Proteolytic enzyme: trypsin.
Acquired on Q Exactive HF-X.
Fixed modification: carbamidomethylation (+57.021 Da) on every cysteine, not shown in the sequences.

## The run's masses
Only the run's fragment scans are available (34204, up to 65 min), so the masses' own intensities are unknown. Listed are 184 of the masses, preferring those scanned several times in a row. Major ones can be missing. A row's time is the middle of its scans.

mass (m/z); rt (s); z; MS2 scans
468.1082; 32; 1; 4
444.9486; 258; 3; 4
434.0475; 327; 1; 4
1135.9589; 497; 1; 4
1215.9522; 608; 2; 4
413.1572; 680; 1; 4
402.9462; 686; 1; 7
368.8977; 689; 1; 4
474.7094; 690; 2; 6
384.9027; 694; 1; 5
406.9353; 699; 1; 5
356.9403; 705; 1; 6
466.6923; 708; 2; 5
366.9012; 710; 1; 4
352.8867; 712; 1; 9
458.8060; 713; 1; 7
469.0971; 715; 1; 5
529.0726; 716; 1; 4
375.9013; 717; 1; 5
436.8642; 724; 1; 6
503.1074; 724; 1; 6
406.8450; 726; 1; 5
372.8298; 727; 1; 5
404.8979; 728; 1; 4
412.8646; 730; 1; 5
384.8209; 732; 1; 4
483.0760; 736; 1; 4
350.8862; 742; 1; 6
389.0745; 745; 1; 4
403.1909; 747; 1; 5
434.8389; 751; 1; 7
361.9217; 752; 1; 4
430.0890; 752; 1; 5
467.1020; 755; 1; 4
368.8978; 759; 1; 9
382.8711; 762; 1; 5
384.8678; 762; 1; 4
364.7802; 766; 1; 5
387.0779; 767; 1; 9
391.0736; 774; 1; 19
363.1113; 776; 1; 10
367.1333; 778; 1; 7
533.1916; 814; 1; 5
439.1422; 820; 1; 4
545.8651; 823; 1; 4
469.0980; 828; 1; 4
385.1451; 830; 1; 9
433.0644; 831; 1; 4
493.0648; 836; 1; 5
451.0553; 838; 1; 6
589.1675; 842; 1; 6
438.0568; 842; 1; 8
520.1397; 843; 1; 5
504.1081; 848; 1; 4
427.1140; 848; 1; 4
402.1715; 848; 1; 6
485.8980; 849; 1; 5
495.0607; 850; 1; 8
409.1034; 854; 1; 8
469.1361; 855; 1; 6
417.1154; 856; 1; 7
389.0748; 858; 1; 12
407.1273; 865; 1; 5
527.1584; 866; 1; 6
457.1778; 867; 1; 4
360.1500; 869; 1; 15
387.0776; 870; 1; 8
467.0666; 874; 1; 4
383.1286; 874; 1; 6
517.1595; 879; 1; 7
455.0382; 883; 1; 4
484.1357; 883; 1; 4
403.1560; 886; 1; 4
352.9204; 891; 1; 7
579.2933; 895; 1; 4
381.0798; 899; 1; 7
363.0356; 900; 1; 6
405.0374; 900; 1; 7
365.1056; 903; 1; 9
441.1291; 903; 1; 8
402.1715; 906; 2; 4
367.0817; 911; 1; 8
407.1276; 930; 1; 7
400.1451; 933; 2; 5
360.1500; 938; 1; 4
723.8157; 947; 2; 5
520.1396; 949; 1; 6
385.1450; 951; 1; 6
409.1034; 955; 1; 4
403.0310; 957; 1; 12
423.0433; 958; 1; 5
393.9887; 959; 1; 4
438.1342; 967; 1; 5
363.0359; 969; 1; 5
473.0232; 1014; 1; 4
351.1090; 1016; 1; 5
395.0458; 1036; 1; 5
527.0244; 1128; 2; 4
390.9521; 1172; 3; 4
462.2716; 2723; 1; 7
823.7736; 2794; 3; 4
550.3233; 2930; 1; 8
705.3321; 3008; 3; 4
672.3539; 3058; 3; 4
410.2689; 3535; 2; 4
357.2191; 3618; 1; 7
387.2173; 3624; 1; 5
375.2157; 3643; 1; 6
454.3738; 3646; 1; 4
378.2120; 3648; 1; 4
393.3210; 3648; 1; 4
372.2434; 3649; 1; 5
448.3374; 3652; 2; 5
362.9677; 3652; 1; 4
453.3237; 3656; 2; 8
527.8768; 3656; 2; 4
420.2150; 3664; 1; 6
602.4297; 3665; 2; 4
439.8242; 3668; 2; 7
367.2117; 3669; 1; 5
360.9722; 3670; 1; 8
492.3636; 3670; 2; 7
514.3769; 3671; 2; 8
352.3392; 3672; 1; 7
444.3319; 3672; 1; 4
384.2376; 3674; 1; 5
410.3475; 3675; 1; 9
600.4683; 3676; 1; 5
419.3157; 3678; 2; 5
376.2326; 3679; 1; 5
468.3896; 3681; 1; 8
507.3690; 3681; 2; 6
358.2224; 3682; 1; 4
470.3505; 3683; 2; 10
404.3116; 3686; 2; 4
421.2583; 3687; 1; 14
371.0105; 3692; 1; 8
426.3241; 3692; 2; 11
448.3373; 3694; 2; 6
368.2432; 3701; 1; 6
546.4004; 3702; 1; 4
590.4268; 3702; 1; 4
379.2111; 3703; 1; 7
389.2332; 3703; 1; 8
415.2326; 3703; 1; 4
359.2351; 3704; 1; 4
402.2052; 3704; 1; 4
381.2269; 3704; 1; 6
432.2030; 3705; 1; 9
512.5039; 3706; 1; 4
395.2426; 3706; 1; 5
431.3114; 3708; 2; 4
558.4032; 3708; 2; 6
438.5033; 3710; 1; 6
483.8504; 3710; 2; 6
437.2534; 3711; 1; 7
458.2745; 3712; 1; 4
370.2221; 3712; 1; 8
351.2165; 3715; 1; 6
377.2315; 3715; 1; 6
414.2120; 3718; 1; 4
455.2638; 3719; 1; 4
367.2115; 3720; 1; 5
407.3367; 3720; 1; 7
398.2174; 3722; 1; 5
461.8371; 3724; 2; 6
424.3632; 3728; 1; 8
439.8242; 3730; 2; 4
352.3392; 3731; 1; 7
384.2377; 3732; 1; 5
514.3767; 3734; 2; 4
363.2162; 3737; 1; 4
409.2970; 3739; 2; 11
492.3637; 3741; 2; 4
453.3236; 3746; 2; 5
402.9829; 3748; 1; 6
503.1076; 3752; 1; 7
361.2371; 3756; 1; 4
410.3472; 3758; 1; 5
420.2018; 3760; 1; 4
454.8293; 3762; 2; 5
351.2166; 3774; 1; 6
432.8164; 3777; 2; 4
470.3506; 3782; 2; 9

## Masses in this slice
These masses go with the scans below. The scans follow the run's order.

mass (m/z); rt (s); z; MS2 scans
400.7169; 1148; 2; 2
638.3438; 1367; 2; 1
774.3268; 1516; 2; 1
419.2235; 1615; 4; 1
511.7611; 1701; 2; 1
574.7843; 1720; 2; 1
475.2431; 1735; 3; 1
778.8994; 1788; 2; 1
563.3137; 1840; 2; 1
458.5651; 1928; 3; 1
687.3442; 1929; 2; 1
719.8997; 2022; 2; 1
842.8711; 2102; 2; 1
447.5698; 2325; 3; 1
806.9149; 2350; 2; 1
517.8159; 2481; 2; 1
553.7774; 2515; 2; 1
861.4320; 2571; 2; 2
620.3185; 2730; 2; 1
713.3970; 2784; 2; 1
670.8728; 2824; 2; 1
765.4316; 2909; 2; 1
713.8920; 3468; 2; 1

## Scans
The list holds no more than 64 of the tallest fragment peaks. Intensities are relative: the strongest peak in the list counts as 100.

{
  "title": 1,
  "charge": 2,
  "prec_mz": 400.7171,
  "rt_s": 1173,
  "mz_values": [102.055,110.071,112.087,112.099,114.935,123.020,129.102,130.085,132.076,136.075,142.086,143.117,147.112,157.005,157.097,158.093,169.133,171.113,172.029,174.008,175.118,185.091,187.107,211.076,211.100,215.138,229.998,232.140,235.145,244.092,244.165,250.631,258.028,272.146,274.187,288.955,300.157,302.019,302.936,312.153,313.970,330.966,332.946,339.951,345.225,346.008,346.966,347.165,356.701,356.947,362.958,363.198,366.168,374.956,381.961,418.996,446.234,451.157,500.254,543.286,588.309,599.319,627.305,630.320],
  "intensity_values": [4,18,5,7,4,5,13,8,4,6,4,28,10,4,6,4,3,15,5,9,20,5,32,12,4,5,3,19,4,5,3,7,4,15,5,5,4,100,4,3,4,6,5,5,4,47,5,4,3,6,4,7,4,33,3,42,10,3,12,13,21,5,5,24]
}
Sequences that fit:
1. AVSPVDGR | confident
Ions assigned:
112.087: Imm-R-NH3
143.117: a2
158.093: y1-NH3
171.113: b2
175.118: y1
232.140: y2
272.146: y5^2+
312.153: int PVD
347.165: y3
446.234: y4
543.286: y5
630.320: y6

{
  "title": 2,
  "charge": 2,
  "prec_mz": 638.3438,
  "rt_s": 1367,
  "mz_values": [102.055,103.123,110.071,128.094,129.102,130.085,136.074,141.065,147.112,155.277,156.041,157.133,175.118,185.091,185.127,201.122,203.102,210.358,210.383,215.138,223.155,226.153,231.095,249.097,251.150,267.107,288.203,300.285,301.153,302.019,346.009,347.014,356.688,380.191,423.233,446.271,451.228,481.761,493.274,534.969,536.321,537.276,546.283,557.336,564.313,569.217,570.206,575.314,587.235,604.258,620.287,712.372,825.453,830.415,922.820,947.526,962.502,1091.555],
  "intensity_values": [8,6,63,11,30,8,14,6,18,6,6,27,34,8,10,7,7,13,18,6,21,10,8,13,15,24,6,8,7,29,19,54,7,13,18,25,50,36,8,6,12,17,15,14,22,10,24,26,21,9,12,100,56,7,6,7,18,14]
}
Sequences that fit:
1. ALEHIHETGLR | confident
Ions assigned:
102.055: Imm-E
110.071: Imm-H
157.133: a2
175.118: y1
185.127: b2
203.102: int ET-CO
223.155: int HI-CO
231.095: int ET
249.097: int EH-H2O
251.150: int HI
267.107: int EH
288.203: y2
356.688: y6^2+
380.191: int LEH
423.233: a4
446.271: y4
451.228: b4
481.761: y8^2+
493.274: int LEHI
536.321: a5
537.276: y9-H2O^2+
546.283: y9^2+
564.313: b5
575.314: y5
712.372: y6
825.453: y7
830.415: b7
962.502: y8
1091.555: y9

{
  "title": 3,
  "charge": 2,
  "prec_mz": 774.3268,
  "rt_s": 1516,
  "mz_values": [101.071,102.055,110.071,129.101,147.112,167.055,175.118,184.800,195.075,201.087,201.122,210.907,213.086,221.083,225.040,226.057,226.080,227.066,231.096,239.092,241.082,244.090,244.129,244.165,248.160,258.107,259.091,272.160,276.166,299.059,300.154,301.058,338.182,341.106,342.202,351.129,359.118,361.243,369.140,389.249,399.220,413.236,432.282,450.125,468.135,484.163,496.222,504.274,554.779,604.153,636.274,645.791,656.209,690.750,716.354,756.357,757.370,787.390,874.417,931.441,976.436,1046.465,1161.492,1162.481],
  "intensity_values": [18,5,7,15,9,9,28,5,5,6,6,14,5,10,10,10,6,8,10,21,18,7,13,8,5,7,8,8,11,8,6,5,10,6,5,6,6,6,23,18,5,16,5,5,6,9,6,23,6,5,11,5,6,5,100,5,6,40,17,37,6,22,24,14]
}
Sequences that fit:
1. EEQDDGSAPDDITR | confident
Ions assigned:
101.071: Imm-Q
102.055: a1
175.118: y1
213.086: int PD
231.096: a2
241.082: b2-H2O
244.090: int QD
258.107: int EQ
259.091: b2
276.166: y2
359.118: int QDD
369.140: b3-H2O
389.249: y3
484.163: b4-H2O
504.274: y4
636.274: y12-H2O^2+
656.209: b6-H2O
716.354: y6
787.390: y7
874.417: y8
931.441: y9
1046.465: y10
1161.492: y11

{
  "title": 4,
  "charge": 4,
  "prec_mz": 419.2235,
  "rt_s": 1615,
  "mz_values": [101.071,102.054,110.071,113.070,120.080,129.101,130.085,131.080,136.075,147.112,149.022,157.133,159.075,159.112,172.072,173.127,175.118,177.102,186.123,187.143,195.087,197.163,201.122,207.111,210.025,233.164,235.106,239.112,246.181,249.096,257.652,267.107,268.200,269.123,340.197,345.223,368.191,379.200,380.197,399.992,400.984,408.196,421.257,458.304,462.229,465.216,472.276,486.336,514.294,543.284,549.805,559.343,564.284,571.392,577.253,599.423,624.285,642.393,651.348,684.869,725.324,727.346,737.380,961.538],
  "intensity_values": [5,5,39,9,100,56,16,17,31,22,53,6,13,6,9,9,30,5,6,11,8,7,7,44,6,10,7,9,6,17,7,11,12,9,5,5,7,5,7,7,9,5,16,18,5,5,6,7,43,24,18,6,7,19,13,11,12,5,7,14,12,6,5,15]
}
Sequences that fit:
1. ASFGNVHGVYKPGNVK | confident
Ions assigned:
110.071: Imm-H
120.080: Imm-F
129.101: y1-H2O
130.085: y1-NH3
131.080: a2
136.075: Imm-Y
147.112: y1
159.075: b2
246.181: y2
257.652: y5^2+
269.123: int PGN
368.191: int PGNV
408.196: int GNVH
514.294: y5
549.805: y10^2+
642.393: y6
684.869: y13^2+
961.538: y9

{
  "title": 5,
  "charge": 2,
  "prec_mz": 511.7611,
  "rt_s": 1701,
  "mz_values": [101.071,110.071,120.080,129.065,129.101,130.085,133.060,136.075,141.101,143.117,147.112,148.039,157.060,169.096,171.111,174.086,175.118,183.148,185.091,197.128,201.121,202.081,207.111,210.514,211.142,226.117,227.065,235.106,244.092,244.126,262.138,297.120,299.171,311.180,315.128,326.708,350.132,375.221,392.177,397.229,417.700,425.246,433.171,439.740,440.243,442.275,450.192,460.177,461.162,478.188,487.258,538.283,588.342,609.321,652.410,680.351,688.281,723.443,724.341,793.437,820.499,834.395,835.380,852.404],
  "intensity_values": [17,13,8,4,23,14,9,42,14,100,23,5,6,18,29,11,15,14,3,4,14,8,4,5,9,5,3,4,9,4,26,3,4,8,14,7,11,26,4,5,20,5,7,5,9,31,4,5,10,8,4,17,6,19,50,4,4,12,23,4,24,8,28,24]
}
Sequences that fit:
1. AVQDAYLDK | confident
Ions assigned:
101.071: Imm-Q
129.101: y1-H2O
130.085: y1-NH3
136.075: Imm-Y
143.117: a2
147.112: y1
171.111: b2
207.111: int AY-CO
235.106: int AY
244.092: int QD
244.126: y2-H2O
262.138: y2
299.171: b3
315.128: int QDA
350.132: int DAY
375.221: y3
392.177: int YLD
417.700: y7-H2O^2+
478.188: int QDAY
538.283: y4
609.321: y5
724.341: y6
834.395: y7-H2O
835.380: y7-NH3
852.404: y7

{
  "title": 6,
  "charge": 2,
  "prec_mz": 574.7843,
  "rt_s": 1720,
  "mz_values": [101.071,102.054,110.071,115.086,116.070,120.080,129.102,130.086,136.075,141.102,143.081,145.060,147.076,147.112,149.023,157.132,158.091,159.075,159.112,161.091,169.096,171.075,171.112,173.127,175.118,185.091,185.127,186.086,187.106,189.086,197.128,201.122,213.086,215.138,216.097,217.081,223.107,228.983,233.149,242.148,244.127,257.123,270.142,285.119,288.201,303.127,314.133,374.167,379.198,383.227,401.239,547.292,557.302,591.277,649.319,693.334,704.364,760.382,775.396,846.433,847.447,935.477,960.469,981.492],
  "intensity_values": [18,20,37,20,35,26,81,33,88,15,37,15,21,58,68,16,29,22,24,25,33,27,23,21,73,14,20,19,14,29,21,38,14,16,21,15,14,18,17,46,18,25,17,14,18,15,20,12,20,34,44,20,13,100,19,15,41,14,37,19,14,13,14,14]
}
Sequences that fit:
1. STNAALPDTMK | confident
Ions assigned:
129.102: y1-H2O
130.086: y1-NH3
147.112: y1
161.091: a2
171.075: b2-H2O
189.086: b2
257.123: int NAA
285.119: b3-H2O
303.127: b3
314.133: int PDT
374.167: b4
379.198: y3
591.277: y5
704.364: y6
775.396: y7
846.433: y8
960.469: y9

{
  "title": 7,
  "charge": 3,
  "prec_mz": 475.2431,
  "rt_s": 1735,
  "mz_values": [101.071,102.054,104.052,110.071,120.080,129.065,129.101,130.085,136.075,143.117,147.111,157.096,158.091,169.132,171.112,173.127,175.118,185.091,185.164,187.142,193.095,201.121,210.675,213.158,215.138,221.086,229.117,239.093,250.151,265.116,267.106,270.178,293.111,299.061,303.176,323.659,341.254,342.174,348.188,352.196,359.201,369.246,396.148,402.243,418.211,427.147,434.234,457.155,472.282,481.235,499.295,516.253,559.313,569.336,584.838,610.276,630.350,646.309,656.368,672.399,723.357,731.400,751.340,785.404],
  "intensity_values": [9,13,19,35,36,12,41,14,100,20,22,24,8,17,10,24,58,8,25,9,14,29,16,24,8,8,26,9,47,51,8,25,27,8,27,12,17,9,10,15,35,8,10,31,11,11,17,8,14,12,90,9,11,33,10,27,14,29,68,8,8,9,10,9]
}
Sequences that fit:
1. TLHEELSDPVQR | confident
Ions assigned:
101.071: Imm-Q
102.054: Imm-E
110.071: Imm-H
158.091: y1-NH3
175.118: y1
187.142: a2
215.138: b2
250.151: y4^2+
303.176: y2
342.174: y6-H2O^2+
352.196: b3
396.148: int HEE
402.243: y3
481.235: b4
499.295: y4
610.276: b5
723.357: b6

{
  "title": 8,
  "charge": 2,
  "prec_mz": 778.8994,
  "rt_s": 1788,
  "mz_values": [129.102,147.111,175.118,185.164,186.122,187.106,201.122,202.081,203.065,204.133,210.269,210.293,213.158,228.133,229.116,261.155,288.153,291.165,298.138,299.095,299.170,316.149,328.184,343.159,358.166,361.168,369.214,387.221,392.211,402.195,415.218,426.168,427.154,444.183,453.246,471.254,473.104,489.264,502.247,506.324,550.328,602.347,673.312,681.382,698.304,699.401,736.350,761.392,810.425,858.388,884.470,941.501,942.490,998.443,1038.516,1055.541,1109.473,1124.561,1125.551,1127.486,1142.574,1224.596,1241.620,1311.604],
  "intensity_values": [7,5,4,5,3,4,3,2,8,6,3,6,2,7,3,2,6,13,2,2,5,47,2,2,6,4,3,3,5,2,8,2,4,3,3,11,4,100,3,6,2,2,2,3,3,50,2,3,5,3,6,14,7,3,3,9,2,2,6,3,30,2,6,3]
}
Sequences that fit:
1. SDIVSNGGQPLPTSGK | confident
Ions assigned:
129.102: y1-H2O
147.111: y1
185.164: int IV-CO
186.122: y2-H2O
187.106: y2-NH3
201.122: int DI-CO
202.081: int SN
203.065: b2
204.133: y2
213.158: int IV
229.116: int DI
288.153: a3
291.165: y3
298.138: b3-H2O
316.149: b3
328.184: int DIV
343.159: int PTSG
387.221: a4
392.211: y4
415.218: b4
471.254: y10^2+
489.264: y5
502.247: b5
602.347: y6
673.312: b7
681.382: y7-H2O
699.401: y7
810.425: y8-NH3
858.388: b9
884.470: y9
941.501: y10
1038.516: y11-NH3
1055.541: y11
1124.561: y12-H2O
1125.551: y12-NH3
1142.574: y12

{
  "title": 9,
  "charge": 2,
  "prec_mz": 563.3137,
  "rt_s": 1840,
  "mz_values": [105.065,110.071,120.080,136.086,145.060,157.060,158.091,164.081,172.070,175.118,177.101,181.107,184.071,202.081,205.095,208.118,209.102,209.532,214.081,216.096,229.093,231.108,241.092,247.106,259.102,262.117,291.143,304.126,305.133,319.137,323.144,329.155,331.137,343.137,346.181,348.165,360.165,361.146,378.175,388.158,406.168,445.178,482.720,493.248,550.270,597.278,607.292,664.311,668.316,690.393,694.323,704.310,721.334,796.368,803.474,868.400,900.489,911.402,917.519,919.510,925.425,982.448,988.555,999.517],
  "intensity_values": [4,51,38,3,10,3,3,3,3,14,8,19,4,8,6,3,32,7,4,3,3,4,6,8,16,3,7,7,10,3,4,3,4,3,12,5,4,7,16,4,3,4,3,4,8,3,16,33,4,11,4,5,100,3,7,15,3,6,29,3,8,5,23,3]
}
Sequences that fit:
1. HANISVMVVR | confident
Ions assigned:
110.071: Imm-H
158.091: y1-NH3
175.118: y1
181.107: a2
209.102: b2
305.133: b3-H2O
323.144: b3
690.393: y6
803.474: y7
900.489: y8-NH3
917.519: y8
988.555: y9

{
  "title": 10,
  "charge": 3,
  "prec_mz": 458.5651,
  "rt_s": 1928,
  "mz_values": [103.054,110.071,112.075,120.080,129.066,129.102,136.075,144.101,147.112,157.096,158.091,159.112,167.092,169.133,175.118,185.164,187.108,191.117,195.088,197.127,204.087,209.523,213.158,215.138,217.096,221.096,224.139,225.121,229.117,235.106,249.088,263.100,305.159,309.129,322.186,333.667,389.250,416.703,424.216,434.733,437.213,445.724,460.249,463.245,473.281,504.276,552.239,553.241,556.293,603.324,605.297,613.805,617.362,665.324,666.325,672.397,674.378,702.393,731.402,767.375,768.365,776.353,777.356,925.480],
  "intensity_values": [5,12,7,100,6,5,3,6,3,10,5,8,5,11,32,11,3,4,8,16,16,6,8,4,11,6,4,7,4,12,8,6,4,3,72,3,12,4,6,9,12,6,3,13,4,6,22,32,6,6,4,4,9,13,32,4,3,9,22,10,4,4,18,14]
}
Sequences that fit:
1. FDSVGHNLDTLR | possible
2. FDSVGHNLDTIR | possible
Ions assigned under the best match:
110.071: Imm-H
120.080: Imm-F
158.091: y1-NH3
175.118: y1
235.106: a2
263.100: b2
309.129: int GHN
389.250: y3
434.733: y7^2+
463.245: y8^2+
504.276: y4
556.293: y10^2+
605.297: y11-NH3^2+
613.805: y11^2+
617.362: y5
731.402: y6
925.480: y8

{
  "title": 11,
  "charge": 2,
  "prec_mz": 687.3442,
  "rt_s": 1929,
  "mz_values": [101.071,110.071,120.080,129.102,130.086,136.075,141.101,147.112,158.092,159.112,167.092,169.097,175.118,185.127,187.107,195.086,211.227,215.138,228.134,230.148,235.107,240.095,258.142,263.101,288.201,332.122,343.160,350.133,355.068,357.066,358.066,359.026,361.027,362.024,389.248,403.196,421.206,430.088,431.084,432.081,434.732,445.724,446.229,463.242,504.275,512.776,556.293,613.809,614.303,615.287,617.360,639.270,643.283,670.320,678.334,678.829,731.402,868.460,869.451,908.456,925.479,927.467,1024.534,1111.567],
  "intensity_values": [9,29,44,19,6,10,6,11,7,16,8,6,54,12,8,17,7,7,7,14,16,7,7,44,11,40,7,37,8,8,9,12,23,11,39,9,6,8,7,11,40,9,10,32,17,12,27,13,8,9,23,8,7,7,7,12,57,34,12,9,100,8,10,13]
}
Sequences that fit:
1. FDSVGHNLDTLR | possible
2. FDSVGHNLDTIR | possible
Ions assigned under the best match:
110.071: Imm-H
120.080: Imm-F
158.092: y1-NH3
159.112: int SV-CO
167.092: int GH-CO
169.097: int SV-H2O
175.118: y1
187.107: int SV
195.086: int GH
215.138: int TL
228.134: int NL
235.107: a2
263.101: b2
288.201: y2
332.122: b3-H2O
343.160: int NLD
350.133: b3
389.248: y3
434.732: y7^2+
463.242: y8^2+
504.275: y4
512.776: y9^2+
556.293: y10^2+
613.809: y11^2+
615.287: a6
617.360: y5
643.283: b6
678.334: precursor-H2O^2+
678.829: precursor-NH3^2+
731.402: y6
868.460: y7
908.456: y8-NH3
925.479: y8
1111.567: y10

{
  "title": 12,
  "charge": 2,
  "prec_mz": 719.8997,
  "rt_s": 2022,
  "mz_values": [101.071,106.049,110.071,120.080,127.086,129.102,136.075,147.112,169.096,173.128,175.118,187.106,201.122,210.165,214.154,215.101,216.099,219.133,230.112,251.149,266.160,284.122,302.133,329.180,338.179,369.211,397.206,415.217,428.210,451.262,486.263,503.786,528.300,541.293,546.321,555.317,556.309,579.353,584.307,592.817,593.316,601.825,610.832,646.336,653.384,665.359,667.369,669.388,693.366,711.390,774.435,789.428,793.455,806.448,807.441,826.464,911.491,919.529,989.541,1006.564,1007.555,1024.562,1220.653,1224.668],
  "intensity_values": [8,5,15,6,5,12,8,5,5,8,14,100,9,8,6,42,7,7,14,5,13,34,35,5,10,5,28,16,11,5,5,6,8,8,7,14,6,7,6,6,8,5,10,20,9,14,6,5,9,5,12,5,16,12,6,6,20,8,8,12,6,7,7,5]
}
Sequences that fit:
1. DVSLLHKPTTQIS | confident
Ions assigned:
101.071: Imm-Q
106.049: y1
110.071: Imm-H
187.106: a2
201.122: y2-H2O
215.101: b2
219.133: y2
230.112: int TQ
251.149: int LH
266.160: int HK
284.122: b3-H2O
302.133: b3
329.180: y3-H2O
397.206: b4-H2O
415.217: b4
428.210: int PTTQ
451.262: int SLLH
503.786: y9-H2O^2+
528.300: b5
541.293: int PTTQI
601.825: b11-H2O^2+
610.832: b11^2+
646.336: y6
653.384: y12-H2O^2+
665.359: b6
667.369: b12^2+
711.390: precursor-NH3^2+
774.435: y7
793.455: b7
911.491: y8
1006.564: y9-H2O
1007.555: y9-NH3
1024.562: y9
1220.653: b11

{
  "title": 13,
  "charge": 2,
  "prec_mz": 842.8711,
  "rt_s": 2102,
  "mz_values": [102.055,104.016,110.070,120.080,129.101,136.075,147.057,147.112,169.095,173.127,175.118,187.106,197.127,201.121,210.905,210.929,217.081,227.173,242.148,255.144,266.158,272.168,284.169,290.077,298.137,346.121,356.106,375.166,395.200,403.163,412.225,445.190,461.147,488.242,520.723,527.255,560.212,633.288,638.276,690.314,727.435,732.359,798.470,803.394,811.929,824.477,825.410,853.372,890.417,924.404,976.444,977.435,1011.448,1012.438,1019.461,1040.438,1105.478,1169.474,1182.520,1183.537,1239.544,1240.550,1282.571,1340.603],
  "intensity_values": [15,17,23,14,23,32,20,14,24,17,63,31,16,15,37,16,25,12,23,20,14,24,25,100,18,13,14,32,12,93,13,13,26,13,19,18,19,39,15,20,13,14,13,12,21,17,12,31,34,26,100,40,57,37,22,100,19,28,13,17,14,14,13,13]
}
Sequences that fit: none found

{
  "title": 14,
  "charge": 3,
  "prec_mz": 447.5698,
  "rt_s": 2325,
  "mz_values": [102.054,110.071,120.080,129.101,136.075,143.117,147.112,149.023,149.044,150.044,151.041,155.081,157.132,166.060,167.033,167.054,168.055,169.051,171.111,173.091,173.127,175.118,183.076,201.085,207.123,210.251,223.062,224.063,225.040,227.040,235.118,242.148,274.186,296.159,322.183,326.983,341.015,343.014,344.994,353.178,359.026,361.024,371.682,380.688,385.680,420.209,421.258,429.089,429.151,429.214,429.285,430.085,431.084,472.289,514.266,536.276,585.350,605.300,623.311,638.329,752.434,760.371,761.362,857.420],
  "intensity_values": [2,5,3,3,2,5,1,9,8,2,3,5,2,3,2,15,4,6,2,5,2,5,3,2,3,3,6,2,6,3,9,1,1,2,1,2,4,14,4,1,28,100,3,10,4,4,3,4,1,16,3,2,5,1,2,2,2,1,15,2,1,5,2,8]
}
Sequences that fit:
1. EALGLPHSDVFR | confident
Ions assigned:
102.054: a1
110.071: Imm-H
120.080: Imm-F
173.091: a2
175.118: y1
183.076: b2-H2O
201.085: b2
242.148: int ALG
296.159: b3-H2O
322.183: y2
353.178: b4-H2O
371.682: y6-H2O^2+
380.688: y6^2+
420.209: y7-H2O^2+
421.258: y3
429.214: y7^2+
514.266: y9^2+
536.276: y4
605.300: y5-H2O
623.311: y5
760.371: y6
857.420: y7

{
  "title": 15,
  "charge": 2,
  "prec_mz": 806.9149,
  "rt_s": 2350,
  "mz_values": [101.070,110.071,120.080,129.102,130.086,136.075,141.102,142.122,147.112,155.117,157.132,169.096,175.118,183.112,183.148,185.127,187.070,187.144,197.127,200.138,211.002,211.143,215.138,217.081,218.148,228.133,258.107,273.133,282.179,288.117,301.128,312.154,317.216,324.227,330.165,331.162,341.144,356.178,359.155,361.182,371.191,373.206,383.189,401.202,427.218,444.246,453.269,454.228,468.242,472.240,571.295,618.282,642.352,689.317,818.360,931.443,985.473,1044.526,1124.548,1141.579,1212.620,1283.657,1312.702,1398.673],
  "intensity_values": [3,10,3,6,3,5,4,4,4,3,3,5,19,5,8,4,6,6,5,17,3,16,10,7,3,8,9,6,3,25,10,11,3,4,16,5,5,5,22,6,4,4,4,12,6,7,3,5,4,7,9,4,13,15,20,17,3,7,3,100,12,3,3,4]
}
Sequences that fit:
1. LTDAAPLIEAQEADR | confident
Ions assigned:
101.070: Imm-Q
141.102: int AP-CO
169.096: int AP
175.118: y1
183.148: int PL-CO
187.070: int DA
187.144: a2
197.127: b2-H2O
211.143: int PL
215.138: b2
217.081: int TD
258.107: int QE
282.179: int APL
288.117: int TDA
312.154: b3-H2O
324.227: int PLI
330.165: b3
359.155: int TDAA
361.182: y3
373.206: a4
383.189: b4-H2O
401.202: b4
444.246: a5
453.269: int PLIE
454.228: b5-H2O
472.240: b5
571.295: y10^2+
618.282: y5
689.317: y6
818.360: y7
931.443: y8
1044.526: y9
1124.548: y10-NH3
1141.579: y10
1212.620: y11
1283.657: y12
1398.673: y13

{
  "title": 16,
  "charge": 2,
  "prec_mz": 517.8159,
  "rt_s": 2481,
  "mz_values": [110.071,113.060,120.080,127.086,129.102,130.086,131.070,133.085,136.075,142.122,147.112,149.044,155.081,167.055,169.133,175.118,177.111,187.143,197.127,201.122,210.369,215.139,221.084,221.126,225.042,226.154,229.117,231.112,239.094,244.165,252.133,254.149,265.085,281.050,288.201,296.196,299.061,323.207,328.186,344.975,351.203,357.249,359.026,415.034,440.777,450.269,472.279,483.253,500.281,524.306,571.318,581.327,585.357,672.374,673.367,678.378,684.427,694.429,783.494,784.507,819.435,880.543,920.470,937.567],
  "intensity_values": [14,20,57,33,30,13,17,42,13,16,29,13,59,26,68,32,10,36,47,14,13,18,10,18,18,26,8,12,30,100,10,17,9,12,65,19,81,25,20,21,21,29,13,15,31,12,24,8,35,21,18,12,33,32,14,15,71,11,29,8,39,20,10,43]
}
Sequences that fit:
1. PGPVVIDLPK | confident
Ions assigned:
127.086: a2
129.102: y1-H2O
130.086: y1-NH3
147.112: y1
155.081: b2
226.154: y2-H2O
244.165: y2
252.133: b3
254.149: int GPV
296.196: int PVV
323.207: a4
328.186: int VID
351.203: b4
357.249: y3
440.777: y8^2+
450.269: b5
472.279: y4
524.306: int PVVID
585.357: y5
678.378: b7
684.427: y6
783.494: y7
880.543: y8
937.567: y9

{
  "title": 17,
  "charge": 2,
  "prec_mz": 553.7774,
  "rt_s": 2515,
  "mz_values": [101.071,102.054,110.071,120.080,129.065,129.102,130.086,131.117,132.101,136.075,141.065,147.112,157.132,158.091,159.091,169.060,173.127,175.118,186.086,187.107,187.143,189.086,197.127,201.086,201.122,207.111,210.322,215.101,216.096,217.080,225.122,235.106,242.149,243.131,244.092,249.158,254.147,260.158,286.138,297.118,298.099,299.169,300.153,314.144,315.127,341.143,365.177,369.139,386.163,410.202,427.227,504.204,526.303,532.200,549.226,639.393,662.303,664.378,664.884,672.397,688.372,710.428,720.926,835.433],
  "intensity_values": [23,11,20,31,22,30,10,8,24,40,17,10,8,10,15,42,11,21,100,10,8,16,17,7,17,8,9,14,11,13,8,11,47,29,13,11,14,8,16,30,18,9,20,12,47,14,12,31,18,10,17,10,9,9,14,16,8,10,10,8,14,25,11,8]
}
Sequences that fit:
1. ANEAYLQGQL | confident
Ions assigned:
101.071: Imm-Q
102.054: Imm-E
132.101: y1
136.075: Imm-Y
158.091: a2
169.060: b2-NH3
186.086: b2
242.149: y2-H2O
243.131: y2-NH3
260.158: y2
297.118: b3-H2O
298.099: b3-NH3
299.169: y3-H2O
300.153: y3-NH3
314.144: int QGQ
315.127: b3
369.139: b4-NH3
386.163: b4
427.227: y4-H2O
532.200: b5-NH3
549.226: b5
662.303: b6

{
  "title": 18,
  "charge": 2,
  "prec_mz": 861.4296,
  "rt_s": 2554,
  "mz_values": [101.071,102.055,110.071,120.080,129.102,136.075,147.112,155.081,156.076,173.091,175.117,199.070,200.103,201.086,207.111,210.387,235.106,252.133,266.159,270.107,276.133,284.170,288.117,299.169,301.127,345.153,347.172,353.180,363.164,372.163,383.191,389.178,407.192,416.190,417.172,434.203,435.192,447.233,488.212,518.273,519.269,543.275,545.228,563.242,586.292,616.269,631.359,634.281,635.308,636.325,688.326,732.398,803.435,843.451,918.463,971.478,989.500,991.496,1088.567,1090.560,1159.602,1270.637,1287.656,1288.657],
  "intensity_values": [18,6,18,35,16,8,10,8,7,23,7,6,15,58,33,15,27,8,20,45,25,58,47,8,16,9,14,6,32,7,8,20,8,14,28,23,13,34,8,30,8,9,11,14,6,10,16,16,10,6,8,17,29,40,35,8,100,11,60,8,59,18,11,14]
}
Sequences that fit:
1. AESFQAVADATLAYHK | confident
Ions assigned:
101.071: Imm-Q
102.055: Imm-E
110.071: Imm-H
120.080: Imm-F
129.102: y1-H2O
136.075: Imm-Y
147.112: y1
173.091: a2
200.103: int QA
201.086: b2
207.111: int SF-CO
235.106: int SF
266.159: y2-H2O
270.107: b3-H2O
276.133: int FQ
284.170: y2
288.117: b3
299.169: int QAV
301.127: int YH
345.153: int SFQ-H2O
347.172: int FQA
363.164: int SFQ
372.163: int AYH
417.172: b4-H2O
434.203: int SFQA
447.233: y3
518.273: y4
545.228: b5-H2O
563.242: b5
616.269: b6-H2O
631.359: y5
634.281: b6
732.398: y6
803.435: y7
918.463: y8
971.478: y9-H2O
989.500: y9
1088.567: y10
1159.602: y11
1270.637: y12-NH3
1287.656: y12
1288.657: y12 M+1

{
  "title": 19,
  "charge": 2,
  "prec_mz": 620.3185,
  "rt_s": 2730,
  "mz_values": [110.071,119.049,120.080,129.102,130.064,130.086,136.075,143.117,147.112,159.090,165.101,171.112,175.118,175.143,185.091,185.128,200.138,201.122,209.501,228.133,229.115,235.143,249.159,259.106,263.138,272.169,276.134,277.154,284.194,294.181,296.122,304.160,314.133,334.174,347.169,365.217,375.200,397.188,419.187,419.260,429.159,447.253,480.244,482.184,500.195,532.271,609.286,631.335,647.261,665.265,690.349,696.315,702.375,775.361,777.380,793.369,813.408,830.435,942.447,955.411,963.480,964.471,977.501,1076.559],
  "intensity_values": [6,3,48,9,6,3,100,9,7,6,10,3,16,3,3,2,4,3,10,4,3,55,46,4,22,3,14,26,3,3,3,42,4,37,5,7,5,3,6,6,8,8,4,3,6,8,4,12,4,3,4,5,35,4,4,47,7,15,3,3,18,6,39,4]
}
Sequences that fit:
1. YVFQAVLDER | probable
Ions assigned:
120.080: Imm-F
136.075: Imm-Y
143.117: int AV-CO
171.112: int AV
175.118: y1
201.122: int LD-CO
229.115: int LD
235.143: a2
263.138: b2
276.134: int FQ
284.194: int AVL
304.160: y2
347.169: int FQA
375.200: int VFQ
419.187: y3
480.244: y8-H2O^2+
532.271: y4
631.335: y5
702.375: y6
813.408: y7-NH3
830.435: y7
977.501: y8
1076.559: y9
Likely interfering peptide: YLGLPSEDAFK, 2+, precursor 620.32. Ions: y1 147.112, b2 277.154, y2 294.181, b3 334.174, y3 365.217, y5 609.286, y6 696.315, y7 793.369, y9 963.480

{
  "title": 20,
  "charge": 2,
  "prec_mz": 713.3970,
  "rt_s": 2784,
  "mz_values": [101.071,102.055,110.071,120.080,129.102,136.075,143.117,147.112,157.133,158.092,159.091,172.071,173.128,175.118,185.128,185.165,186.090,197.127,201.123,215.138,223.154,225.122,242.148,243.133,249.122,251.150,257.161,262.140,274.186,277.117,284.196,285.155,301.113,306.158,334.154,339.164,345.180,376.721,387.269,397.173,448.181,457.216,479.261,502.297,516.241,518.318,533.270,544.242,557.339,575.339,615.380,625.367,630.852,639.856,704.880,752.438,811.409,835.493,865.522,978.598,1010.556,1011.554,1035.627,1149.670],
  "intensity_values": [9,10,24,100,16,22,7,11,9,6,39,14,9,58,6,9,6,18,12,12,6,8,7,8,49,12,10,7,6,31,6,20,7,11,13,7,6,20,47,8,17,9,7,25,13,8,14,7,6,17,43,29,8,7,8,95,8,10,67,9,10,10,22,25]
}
Sequences that fit:
1. FENGLLHIDLVR | confident
Ions assigned:
102.055: Imm-E
110.071: Imm-H
120.080: Imm-F
158.092: y1-NH3
172.071: int NG
175.118: y1
223.154: int LH-CO
249.122: a2
251.150: int LH
257.161: y2-NH3
274.186: y2
277.117: b2
284.196: int GLL
285.155: int NGL
301.113: int ENG
376.721: y6^2+
387.269: y3
448.181: b4
479.261: int LHID
502.297: y4
518.318: y9^2+
544.242: b5-NH3
575.339: y10^2+
615.380: y5
630.852: y11-H2O^2+
639.856: y11^2+
704.880: precursor-NH3^2+
752.438: y6
811.409: b7
865.522: y7
978.598: y8
1035.627: y9
1149.670: y10

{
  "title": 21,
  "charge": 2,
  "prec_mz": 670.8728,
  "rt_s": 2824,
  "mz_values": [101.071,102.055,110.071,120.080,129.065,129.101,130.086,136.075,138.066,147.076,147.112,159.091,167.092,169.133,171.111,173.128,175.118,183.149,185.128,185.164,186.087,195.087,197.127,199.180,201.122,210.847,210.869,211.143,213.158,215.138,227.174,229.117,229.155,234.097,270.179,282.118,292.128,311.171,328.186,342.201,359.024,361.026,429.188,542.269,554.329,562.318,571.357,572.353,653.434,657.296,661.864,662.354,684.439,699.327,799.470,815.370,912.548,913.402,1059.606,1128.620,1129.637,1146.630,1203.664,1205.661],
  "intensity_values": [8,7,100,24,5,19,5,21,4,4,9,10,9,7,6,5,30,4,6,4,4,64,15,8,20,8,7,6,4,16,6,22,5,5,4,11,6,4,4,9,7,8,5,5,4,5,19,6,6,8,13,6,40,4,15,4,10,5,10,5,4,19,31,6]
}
Sequences that fit:
1. HGSFLDLPLSVR | confident
Ions assigned:
110.071: Imm-H
120.080: Imm-F
167.092: a2
173.128: int LS-CO
175.118: y1
183.149: int LP-CO
195.087: b2
201.122: int LS
211.143: int LP
229.117: int LD
282.118: b3
292.128: int GSF
342.201: int LDL
429.188: b4
542.269: b5
554.329: y5-NH3
571.357: y5
657.296: b6
661.864: precursor-H2O^2+
662.354: precursor-NH3^2+
684.439: y6
799.470: y7
912.548: y8
1059.606: y9
1128.620: y10-H2O
1129.637: y10-NH3
1146.630: y10
1203.664: y11

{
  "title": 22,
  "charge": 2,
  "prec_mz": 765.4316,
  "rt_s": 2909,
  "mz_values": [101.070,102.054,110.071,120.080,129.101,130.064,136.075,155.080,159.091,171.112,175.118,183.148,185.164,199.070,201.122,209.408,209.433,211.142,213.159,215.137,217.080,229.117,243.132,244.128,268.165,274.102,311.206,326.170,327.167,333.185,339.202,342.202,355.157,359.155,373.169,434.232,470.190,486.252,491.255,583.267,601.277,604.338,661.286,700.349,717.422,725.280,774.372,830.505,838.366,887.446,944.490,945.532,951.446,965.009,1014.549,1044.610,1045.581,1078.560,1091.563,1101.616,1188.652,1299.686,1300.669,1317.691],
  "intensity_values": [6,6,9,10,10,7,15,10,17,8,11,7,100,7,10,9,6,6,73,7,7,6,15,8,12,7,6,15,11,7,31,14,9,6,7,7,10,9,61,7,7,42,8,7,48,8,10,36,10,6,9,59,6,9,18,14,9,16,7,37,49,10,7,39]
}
Sequences that fit:
1. VLESGVDILIGTTGR | confident
Ions assigned:
102.054: Imm-E
171.112: int IG
175.118: y1
185.164: a2
199.070: int ES-H2O
201.122: int DI-CO
213.159: b2
215.137: int LE-CO
217.080: int ES
229.117: int DI
243.132: int LE
244.128: int SGV
274.102: int ESG
333.185: y3
342.202: b3
359.155: int SGVD
373.169: int ESGV
434.232: y4
486.252: b5
491.255: y5
604.338: y6
700.349: b7
717.422: y7
830.505: y8
945.532: y9
1044.610: y10
1101.616: y11
1188.652: y12
1299.686: y13-H2O
1300.669: y13-NH3
1317.691: y13

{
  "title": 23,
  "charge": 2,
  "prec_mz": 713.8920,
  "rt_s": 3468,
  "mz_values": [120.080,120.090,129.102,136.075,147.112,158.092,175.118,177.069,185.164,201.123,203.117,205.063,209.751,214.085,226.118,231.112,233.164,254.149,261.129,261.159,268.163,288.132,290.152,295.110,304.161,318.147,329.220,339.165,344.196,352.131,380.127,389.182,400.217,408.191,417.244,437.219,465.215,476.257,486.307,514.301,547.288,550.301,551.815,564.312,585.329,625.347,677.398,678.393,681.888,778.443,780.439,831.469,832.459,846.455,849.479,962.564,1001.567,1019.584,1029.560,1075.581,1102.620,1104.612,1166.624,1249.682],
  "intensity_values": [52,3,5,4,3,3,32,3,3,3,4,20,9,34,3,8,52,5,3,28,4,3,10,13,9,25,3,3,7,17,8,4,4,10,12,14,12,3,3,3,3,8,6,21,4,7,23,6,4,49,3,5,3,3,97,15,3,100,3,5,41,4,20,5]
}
Sequences that fit:
1. IFM[+15.9949]GLATLFLER | confident
Ions assigned:
120.080: Imm-F
158.092: y1-NH3
175.118: y1
177.069: int M[+15.9949]G-CO
205.063: int M[+15.9949]G
233.164: a2
261.159: b2
295.110: int FM[+15.9949]
304.161: y2
318.147: int M[+15.9949]GL
344.196: b3-CH4SO
352.131: int FM[+15.9949]G
389.182: int M[+15.9949]GLA
400.217: y3-NH3
408.191: b3
417.244: y3
437.219: a4
465.215: b4
514.301: b5-CH4SO
547.288: y4-NH3
564.312: y4
677.398: y5
681.888: precursor-CH4SO^2+
778.443: y6
831.469: y7-H2O
832.459: y7-NH3
849.479: y7
962.564: y8
1001.567: y9-H2O
1019.584: y9
1102.620: y10-CH4SO
1166.624: y10
1249.682: y11-CH4SO

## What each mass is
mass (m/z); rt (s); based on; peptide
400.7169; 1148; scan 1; AVSPVDGR
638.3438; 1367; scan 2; ALEHIHETGLR
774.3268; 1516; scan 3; EEQDDGSAPDDITR
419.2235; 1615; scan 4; ASFGNVHGVYKPGNVK
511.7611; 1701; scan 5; AVQDAYLDK
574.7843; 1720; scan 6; STNAALPDTMK
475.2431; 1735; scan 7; TLHEELSDPVQR
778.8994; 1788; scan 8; SDIVSNGGQPLPTSGK
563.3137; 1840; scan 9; HANISVMVVR
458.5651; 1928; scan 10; FDSVGHNLDTLR (I or L uncertain)
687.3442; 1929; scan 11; FDSVGHNLDTLR (I or L uncertain)
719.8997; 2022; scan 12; DVSLLHKPTTQIS
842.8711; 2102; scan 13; unknown
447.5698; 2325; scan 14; EALGLPHSDVFR
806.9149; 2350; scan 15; LTDAAPLIEAQEADR
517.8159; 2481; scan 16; PGPVVIDLPK
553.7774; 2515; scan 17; ANEAYLQGQL
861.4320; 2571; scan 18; AESFQAVADATLAYHK
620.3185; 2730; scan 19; YVFQAVLDER
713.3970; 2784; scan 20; FENGLLHIDLVR
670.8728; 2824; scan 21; HGSFLDLPLSVR
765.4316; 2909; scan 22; VLESGVDILIGTTGR
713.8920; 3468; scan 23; IFM[+15.9949]GLATLFLER